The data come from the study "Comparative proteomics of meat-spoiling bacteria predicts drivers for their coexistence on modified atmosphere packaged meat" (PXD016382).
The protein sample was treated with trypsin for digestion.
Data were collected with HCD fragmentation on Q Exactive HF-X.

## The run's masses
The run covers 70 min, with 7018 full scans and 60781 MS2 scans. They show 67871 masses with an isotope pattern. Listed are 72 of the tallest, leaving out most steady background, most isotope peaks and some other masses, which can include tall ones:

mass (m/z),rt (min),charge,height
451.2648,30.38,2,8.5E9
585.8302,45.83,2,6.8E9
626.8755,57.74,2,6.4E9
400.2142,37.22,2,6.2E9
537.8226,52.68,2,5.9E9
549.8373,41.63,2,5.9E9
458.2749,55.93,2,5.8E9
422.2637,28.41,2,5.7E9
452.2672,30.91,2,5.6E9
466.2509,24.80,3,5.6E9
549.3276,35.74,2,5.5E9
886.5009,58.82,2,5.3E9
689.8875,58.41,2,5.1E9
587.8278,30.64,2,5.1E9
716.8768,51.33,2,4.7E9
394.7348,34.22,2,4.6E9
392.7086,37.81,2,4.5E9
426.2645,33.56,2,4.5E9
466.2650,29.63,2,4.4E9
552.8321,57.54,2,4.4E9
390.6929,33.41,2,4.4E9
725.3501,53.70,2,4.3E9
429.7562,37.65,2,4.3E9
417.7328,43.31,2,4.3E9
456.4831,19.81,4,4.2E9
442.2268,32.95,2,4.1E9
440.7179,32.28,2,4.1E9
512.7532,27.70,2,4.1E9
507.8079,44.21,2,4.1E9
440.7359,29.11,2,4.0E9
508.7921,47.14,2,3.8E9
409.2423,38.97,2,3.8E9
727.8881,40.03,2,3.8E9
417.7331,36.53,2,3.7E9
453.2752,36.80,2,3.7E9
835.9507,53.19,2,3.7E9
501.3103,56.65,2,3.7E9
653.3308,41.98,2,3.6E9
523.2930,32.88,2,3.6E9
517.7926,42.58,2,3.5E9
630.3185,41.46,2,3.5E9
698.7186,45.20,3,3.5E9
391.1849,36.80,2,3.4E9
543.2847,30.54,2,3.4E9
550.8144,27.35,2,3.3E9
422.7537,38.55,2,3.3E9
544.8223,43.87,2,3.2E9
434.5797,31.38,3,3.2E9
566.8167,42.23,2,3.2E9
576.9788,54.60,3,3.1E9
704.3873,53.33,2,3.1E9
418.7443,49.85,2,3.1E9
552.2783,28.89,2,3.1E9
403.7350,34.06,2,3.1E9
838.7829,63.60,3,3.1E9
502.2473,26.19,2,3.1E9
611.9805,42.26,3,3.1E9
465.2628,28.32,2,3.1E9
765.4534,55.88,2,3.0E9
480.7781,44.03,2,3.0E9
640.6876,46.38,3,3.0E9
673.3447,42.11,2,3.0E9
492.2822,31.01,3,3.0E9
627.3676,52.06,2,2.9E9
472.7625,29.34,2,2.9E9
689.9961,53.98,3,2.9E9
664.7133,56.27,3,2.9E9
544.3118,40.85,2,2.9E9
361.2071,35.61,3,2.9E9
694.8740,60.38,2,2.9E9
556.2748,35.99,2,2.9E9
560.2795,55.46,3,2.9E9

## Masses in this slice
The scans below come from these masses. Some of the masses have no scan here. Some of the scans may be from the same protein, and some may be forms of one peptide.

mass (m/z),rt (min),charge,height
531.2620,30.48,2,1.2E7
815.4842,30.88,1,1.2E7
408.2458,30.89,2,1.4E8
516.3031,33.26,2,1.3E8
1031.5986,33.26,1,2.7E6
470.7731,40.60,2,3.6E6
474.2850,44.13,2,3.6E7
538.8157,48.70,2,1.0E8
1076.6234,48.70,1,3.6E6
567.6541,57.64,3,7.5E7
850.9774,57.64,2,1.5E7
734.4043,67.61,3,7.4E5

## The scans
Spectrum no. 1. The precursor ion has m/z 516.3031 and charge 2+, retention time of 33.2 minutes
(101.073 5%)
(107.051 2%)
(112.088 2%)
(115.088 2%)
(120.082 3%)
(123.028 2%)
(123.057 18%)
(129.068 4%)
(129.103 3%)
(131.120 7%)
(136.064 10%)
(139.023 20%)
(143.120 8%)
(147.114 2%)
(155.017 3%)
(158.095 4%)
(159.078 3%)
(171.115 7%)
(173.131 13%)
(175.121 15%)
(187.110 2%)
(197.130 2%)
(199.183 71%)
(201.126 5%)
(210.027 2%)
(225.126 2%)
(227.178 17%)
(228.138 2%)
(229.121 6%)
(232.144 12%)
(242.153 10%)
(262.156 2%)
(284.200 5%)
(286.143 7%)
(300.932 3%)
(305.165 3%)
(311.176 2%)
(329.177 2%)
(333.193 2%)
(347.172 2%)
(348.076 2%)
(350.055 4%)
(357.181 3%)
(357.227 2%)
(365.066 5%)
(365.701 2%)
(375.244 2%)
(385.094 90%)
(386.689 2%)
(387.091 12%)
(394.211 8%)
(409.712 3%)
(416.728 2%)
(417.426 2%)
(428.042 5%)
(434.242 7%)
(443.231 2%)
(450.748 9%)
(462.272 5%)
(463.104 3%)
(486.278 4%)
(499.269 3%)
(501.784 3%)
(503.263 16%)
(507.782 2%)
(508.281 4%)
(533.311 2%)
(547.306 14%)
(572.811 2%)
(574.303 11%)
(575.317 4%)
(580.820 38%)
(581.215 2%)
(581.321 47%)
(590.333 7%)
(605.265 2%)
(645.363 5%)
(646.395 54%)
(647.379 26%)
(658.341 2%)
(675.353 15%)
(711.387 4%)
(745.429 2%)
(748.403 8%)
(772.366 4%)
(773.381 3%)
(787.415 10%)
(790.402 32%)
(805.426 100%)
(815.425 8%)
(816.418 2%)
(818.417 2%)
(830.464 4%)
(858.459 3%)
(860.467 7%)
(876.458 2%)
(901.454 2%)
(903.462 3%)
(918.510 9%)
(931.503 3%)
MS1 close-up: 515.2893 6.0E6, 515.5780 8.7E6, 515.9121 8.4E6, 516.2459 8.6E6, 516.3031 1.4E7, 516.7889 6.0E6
Suggested sequence: IIGTGGVTTGR
Posterior probability: 0.99
Fragment annotation:
y1 175.121
y2 232.144
y3 333.193
y4 434.242
y5 533.311
y6 590.333
y8 748.403
y9 805.426
y10 918.510
b2 227.178
b3 284.200
y1-NH3 158.095
y8-H2O++ 365.701
y9-H2O 787.415
y9-H2O++ 394.211
a2 199.183
immonium R-NH3 112.088
Apparently also in the isolation window: GALDTAGVDGR, 2+, precursor 516.27. Ions: b2 129.068, b3 242.153, y3 347.172, b4 357.181, y5 503.263, y6 574.303, y7 675.353, y9 903.462

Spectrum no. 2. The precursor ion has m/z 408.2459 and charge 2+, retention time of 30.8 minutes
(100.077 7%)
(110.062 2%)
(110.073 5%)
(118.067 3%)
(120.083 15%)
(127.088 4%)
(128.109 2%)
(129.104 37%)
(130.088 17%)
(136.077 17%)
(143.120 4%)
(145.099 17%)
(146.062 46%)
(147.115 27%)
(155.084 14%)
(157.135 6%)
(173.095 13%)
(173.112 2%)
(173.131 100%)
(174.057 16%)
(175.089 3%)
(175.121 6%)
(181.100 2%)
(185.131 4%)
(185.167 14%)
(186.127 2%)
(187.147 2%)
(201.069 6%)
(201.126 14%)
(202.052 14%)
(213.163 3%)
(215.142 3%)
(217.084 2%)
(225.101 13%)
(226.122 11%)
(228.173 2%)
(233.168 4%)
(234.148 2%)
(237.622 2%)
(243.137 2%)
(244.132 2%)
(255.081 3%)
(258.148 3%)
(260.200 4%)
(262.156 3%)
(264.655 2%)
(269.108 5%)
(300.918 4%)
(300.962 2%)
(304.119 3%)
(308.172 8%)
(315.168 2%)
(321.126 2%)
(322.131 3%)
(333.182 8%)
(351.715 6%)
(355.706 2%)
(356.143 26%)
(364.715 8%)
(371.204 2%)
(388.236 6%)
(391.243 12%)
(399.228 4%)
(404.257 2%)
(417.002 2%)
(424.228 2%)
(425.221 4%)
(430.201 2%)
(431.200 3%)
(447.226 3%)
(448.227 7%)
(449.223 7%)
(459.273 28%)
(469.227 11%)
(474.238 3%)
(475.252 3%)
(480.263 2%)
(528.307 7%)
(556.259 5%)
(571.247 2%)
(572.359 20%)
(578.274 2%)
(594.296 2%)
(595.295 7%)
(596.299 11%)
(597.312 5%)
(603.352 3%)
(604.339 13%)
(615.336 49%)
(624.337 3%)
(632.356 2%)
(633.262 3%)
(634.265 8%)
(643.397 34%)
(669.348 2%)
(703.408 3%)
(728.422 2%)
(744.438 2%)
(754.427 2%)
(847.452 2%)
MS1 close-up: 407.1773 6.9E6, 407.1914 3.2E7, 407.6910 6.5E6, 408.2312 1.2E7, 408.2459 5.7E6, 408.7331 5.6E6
Suggested sequence: ATALANVR
Posterior probability: 0.99
Fragment annotation:
y1 175.121
y3 388.236
y4 459.273
y5 572.359
y6 643.397
b2 173.095
b3 244.132
y3-NH3 371.204
b2-H2O 155.084
b3-H2O 226.122
b7-NH3 624.337
a2 145.099
Apparently also in the isolation window: SLSHMLK, 2+, precursor 408.23. Ions: y1 147.115, b2 201.126, y2 260.200, y3 391.243, b4 425.221, b5 556.259, y5 615.336, b6 669.348, y6 728.422

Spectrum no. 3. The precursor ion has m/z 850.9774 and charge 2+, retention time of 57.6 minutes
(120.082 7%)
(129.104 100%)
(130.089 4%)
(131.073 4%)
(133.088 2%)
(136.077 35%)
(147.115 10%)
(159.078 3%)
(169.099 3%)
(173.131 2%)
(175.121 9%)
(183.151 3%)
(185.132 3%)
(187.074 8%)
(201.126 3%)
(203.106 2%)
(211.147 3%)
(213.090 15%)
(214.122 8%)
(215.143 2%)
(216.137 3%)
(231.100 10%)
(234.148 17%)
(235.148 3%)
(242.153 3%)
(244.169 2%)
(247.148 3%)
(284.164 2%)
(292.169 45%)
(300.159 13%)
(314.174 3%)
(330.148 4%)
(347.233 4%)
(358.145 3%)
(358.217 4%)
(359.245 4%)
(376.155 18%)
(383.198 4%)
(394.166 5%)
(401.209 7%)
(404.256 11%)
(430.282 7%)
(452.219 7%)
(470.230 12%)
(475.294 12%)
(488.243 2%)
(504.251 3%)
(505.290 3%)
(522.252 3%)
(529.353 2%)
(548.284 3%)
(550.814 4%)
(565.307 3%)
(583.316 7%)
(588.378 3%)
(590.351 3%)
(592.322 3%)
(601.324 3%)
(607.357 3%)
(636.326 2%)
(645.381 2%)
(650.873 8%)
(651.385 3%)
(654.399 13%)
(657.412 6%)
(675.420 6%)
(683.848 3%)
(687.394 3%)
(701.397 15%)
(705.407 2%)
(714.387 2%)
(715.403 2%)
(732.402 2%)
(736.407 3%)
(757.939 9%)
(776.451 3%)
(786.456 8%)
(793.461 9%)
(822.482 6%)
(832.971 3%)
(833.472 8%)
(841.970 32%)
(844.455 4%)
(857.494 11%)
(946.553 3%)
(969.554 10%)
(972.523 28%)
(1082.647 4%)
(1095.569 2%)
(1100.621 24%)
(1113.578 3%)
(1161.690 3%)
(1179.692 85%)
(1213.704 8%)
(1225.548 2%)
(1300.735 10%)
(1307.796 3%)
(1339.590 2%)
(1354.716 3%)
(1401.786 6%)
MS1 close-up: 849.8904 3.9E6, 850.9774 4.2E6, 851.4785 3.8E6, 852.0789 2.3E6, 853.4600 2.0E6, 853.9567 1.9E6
Suggested sequence: ETYKPIFFSIAGLSK
Posterior probability: 0.99
Fragment annotation:
y1 147.115
y2 234.148
y3 347.233
y4 404.256
y5 475.294
y6 588.378
y8 822.482
y9 969.554
y10 1082.647
y11 1179.692
y11++ 590.351
y12 1307.796
y12++ 654.399
y14++ 786.456
b2 231.100
b3 394.166
b6 732.402
b9 1113.578
b12 1354.716
y1-H2O 129.104
y1-NH3 130.089
y2-H2O 216.137
y11-H2O 1161.690
b2-H2O 213.090
b3-H2O 376.155
b4-H2O 504.251
b6-H2O 714.387
b9-H2O 1095.569
b9-H2O++ 548.284
a2 203.106
p-H2O++ 841.970
internal-SI-CO 173.131
internal-PI-CO 183.151
internal-IA 185.132
internal-SI 201.126
internal-PI 211.147
internal-IAG 242.153
internal-YK 292.169
internal-PIF 358.217
internal-PIFF 505.290
internal-PIFFS 592.322
internal-PIFFSI 705.407
immonium F 120.082
immonium Y 136.077
y2 M+1 235.148

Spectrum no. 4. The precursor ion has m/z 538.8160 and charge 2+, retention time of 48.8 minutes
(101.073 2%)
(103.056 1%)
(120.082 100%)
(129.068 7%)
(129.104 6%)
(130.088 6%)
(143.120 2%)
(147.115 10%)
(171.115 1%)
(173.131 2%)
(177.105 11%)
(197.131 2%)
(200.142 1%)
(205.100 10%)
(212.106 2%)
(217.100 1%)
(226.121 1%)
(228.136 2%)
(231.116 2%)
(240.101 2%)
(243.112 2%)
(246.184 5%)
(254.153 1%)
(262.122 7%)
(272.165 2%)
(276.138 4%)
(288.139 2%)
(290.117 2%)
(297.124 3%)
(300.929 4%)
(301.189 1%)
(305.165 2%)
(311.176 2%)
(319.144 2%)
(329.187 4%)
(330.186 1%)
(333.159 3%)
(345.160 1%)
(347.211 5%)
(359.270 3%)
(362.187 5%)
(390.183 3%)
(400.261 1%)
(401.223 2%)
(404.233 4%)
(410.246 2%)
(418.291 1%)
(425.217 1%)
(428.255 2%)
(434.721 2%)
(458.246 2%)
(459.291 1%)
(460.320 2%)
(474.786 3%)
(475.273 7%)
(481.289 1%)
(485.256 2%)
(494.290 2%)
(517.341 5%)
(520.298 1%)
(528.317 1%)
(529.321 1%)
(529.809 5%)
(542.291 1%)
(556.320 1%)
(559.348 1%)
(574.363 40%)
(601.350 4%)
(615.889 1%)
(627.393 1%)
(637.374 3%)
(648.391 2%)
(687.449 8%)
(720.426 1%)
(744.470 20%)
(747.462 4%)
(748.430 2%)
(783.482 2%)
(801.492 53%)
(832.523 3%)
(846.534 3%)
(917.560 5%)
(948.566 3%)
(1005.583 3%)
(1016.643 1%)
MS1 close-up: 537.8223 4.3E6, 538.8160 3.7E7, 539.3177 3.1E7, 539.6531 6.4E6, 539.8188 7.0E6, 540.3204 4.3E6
Suggested sequence: AGFGGIGGTLVK
Posterior probability: 0.99
Fragment annotation:
y1 147.115
y2 246.184
y3 359.270
y4 460.320
y5 517.341
y6 574.363
y7 687.449
y8 744.470
y9 801.492
y10 948.566
y10++ 474.786
y11 1005.583
b2 129.068
b3 276.138
b4 333.159
b5 390.183
y1-H2O 129.104
y1-NH3 130.088
y9-H2O 783.482
y11-H2O++ 494.290
b6-H2O 485.256
a2 101.073
a4 305.165
a5 362.187
p-H2O++ 529.809
internal-GI-CO 143.120
internal-GI 171.115
internal-GF-CO 177.105
internal-GF 205.100
internal-GGI 228.136
internal-GTL-H2O 254.153
internal-GFG 262.122
internal-GTL 272.165
internal-GFGG 319.144
internal-IGGT 329.187
immonium F 120.082
Apparently also in the isolation window: EQGALTVAVVTRPFK, 3+, precursor 539.32. Ions: y5 648.391, y6 747.462, y7 846.534, y9 1016.643

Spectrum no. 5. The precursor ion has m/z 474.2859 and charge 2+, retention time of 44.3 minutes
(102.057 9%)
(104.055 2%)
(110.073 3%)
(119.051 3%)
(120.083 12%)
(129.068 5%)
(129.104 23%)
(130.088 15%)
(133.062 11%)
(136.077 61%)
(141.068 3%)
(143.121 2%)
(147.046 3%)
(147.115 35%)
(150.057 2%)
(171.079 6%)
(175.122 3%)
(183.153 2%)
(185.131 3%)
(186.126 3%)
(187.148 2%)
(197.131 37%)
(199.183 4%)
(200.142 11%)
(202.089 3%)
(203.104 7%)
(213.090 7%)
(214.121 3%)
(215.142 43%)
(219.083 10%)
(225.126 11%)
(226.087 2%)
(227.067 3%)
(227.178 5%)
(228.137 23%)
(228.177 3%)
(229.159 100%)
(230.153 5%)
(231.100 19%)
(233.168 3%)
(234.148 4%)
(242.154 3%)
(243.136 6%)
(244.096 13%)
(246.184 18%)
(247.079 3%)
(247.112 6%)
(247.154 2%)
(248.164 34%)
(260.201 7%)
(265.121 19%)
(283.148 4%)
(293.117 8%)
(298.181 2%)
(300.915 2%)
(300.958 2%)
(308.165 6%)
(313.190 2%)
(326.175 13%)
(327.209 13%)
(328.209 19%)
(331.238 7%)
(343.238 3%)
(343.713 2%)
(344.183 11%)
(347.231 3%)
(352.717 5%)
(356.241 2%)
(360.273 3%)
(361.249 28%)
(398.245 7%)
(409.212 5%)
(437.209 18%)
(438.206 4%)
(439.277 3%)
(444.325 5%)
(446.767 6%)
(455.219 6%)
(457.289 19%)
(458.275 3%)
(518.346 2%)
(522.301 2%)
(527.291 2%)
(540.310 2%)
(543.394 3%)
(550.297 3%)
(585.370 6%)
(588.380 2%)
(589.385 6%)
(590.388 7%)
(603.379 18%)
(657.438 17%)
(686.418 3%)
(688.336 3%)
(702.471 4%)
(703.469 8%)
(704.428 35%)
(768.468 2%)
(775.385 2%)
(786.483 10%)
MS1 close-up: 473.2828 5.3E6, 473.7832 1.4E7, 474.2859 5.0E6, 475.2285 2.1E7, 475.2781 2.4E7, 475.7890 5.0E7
Suggested sequence: ELTEILTK selected as M+1
Posterior probability: 0.98
Fragment annotation:
y1 147.115
y2 248.164
y3 361.249
y5 603.379
y6 704.428
y6++ 352.717
b2 243.136
b3 344.183
y1-H2O 129.104
y1-NH3 130.088
y2-H2O 230.153
y3-H2O 343.238
y4-NH3++ 229.159
y5-H2O 585.370
y6-H2O 686.418
y6-H2O++ 343.713
b2-H2O 225.126
b3-H2O 326.175
b4-H2O 455.219
a1 102.057
a2 215.142
internal-IL-CO 199.183
internal-TE-CO 203.104
internal-TE-H2O 213.090
internal-IL 227.178
internal-TE 231.100

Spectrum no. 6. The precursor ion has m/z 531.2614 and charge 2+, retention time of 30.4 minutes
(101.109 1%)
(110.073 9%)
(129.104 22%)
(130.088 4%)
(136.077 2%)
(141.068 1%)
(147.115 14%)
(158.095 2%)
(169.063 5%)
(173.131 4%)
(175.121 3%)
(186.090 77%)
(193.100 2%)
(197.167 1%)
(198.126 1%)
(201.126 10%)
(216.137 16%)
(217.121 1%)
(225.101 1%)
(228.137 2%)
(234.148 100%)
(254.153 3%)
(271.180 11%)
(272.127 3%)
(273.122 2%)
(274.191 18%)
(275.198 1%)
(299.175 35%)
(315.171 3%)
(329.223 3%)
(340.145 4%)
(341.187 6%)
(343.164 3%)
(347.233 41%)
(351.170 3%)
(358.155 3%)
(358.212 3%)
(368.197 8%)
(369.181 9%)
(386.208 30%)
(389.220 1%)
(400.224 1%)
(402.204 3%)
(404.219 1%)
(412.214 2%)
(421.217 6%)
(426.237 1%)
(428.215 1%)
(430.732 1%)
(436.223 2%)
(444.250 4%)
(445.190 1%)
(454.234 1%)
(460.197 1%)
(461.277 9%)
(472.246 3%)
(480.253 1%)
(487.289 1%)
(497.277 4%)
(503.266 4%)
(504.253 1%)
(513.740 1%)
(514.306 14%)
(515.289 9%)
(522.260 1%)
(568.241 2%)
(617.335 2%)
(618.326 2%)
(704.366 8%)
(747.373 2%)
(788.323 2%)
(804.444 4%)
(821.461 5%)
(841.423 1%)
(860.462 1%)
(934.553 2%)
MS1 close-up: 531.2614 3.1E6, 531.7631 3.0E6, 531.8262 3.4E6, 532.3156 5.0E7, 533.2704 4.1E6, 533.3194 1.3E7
Suggested sequence: GYHSLDDVR
Posterior probability: 0.90
Fragment annotation:
y1 175.121
y2 274.191
y3 389.220
y4 504.253
y5 617.335
y6 704.366
y7 841.423
y7++ 421.217
b3 358.155
b4 445.190
b7 788.323
y1-NH3 158.095
y7-H2O++ 412.214
b3-H2O 340.145
a2 193.100
p-H2O++ 522.260
immonium H 110.073
immonium Y 136.077

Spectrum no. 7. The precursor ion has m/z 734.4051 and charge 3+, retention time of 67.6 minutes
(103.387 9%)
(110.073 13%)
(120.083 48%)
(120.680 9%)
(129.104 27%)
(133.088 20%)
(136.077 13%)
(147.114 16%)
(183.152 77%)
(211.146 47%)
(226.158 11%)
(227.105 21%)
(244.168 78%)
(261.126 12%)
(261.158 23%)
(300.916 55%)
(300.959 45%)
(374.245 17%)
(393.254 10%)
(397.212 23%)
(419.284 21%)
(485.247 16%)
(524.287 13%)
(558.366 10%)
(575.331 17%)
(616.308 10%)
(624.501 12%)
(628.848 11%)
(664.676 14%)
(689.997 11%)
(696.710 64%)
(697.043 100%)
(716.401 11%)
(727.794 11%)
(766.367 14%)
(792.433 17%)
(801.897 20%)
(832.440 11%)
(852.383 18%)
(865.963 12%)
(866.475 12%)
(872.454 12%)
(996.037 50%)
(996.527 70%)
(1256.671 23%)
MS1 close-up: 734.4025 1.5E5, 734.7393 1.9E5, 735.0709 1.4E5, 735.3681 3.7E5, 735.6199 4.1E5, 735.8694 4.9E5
Suggested sequence: LPPYFDIVHFDDIAAILNK
Posterior probability: 0.98
Fragment annotation:
y1 147.114
y2 261.158
y3 374.245
y4++ 244.168
y5 558.366
y11 1256.671
y11++ 628.848
y14++ 792.433
y15++ 865.963
y17++ 996.037
y18+++ 696.710
b2 211.146
y1-H2O 129.104
a2 183.152
immonium H 110.073
immonium F 120.083
immonium Y 136.077
y18+++ M+1 697.043

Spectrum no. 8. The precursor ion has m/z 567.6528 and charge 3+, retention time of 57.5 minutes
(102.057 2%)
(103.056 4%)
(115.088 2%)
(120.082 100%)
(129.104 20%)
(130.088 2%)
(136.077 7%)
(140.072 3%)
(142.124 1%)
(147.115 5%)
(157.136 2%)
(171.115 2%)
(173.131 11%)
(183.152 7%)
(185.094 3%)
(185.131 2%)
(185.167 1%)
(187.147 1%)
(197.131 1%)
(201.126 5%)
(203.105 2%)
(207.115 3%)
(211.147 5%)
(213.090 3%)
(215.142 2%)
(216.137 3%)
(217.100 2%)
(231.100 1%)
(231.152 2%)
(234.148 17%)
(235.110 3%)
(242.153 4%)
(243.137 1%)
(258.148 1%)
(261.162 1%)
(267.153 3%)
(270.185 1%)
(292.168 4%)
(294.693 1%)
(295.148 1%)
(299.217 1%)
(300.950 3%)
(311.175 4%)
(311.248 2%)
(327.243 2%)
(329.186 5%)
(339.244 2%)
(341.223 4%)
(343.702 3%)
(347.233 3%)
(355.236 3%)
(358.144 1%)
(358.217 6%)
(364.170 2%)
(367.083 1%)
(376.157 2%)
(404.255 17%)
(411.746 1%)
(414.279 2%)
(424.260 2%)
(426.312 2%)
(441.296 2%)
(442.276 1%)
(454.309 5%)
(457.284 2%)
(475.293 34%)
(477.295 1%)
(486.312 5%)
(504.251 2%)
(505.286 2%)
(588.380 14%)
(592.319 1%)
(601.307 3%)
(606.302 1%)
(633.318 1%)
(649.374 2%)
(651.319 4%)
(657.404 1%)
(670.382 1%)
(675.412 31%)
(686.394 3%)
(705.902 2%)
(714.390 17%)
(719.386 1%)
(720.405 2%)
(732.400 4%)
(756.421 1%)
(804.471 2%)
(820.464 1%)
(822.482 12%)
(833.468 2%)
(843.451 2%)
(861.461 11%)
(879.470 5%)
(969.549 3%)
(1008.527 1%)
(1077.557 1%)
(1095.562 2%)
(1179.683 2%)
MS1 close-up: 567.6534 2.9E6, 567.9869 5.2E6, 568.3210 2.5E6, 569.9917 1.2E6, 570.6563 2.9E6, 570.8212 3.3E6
Same neutral mass as scan 3, in a different charge state and at about the same time. Shared peaks include that scan's y2, y3, y4, y5, y6, y8, y9 and y11.
Suggested sequence: ETYKPIFFSIAGLSK
Posterior probability: 0.99
Fragment annotation:
y1 147.115
y2 234.148
y3 347.233
y4 404.255
y5 475.293
y6 588.380
y6++ 294.693
y7 675.412
y8 822.482
y8++ 411.746
y9 969.549
y11 1179.683
b2 231.100
b6 732.400
b7 879.470
y1-H2O 129.104
y1-NH3 130.088
y2-H2O 216.137
y5-H2O 457.284
y7-H2O 657.404
y8-H2O 804.471
b2-H2O 213.090
b3-H2O 376.157
b4-H2O 504.251
b5-H2O 601.307
b6-H2O 714.390
b7-H2O 861.461
b8-H2O 1008.527
b9-H2O 1095.562
a1 102.057
a2 203.105
internal-IA-CO 157.136
internal-GL 171.115
internal-SI-CO 173.131
internal-PI-CO 183.152
internal-IA 185.131
internal-SI 201.126
internal-FS-CO 207.115
internal-PI 211.147
internal-FS-H2O 217.100
internal-FS 235.110
internal-IAG 242.153
internal-GLS 258.148
internal-IF 261.162
internal-FF-CO 267.153
internal-YK 292.168
internal-FF 295.148
internal-SIAG 329.186
internal-KPI 339.244
internal-IAGL 355.236
internal-PIF 358.217
internal-KPIF 486.312
internal-PIFF 505.286
internal-PIFFS 592.319
immonium F 120.082
immonium Y 136.077

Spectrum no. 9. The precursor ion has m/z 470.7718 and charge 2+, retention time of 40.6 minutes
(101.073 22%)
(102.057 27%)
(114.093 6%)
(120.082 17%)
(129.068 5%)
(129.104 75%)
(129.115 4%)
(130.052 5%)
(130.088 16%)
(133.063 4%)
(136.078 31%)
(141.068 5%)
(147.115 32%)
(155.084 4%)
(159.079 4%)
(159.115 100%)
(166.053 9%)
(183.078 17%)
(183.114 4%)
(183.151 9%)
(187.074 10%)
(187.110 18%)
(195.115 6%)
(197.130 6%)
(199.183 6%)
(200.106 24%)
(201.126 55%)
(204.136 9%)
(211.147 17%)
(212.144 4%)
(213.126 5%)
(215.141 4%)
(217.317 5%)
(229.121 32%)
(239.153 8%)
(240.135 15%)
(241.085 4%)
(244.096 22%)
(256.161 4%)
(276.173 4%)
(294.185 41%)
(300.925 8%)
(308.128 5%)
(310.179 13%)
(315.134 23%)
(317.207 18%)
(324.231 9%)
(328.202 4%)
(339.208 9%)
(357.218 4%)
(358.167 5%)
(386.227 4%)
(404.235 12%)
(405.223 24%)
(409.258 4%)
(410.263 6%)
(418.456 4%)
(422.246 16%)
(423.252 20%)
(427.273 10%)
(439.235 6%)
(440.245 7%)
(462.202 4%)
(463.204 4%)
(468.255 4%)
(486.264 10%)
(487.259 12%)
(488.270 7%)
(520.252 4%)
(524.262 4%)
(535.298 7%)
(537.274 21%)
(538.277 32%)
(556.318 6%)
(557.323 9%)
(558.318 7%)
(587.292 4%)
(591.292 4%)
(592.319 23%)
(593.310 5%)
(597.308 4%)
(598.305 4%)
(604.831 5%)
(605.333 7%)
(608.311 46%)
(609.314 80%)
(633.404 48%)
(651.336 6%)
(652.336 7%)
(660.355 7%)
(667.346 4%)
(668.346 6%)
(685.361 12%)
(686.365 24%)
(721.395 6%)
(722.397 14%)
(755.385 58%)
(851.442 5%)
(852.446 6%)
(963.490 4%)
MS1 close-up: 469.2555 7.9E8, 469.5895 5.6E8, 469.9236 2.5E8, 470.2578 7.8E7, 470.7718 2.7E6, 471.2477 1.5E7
Suggested sequence: no reliable match

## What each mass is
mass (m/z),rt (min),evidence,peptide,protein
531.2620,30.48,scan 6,GYHSLDDVR,dihydroorotate oxidase (fumarate) (A0AB35G0Y2)
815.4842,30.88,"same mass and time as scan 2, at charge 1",ATALANVR,dihydroorotate oxidase (fumarate) (A0AB35G0Y2)
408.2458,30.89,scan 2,ATALANVR,dihydroorotate oxidase (fumarate) (A0AB35G0Y2)
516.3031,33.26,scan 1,IIGTGGVTTGR,dihydroorotate oxidase (fumarate) (A0AB35G0Y2)
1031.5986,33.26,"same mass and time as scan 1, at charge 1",IIGTGGVTTGR,dihydroorotate oxidase (fumarate) (A0AB35G0Y2)
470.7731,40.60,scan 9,unlabelled,-
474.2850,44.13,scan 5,ELTEILTK selected as M+1,dihydroorotate oxidase (fumarate) (A0AB35G0Y2)
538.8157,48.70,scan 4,AGFGGIGGTLVK,dihydroorotate oxidase (fumarate) (A0AB35G0Y2)
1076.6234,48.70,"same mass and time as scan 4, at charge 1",AGFGGIGGTLVK,dihydroorotate oxidase (fumarate) (A0AB35G0Y2)
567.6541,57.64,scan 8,ETYKPIFFSIAGLSK,dihydroorotate oxidase (fumarate) (A0AB35G0Y2)
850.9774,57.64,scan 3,ETYKPIFFSIAGLSK,dihydroorotate oxidase (fumarate) (A0AB35G0Y2)
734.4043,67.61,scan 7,LPPYFDIVHFDDIAAILNK,dihydroorotate oxidase (fumarate) (A0AB35G0Y2)

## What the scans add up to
- Scans 1, 2, 3, 4, 5, 6, 7 and 8: 7 peptides of dihydroorotate oxidase (fumarate) (KII88_07905, A0AB35G0Y2). These scans cover residues 91-105, 165-183, 214-233, 245-255, 288-295 and 297-305 of its 312 residues.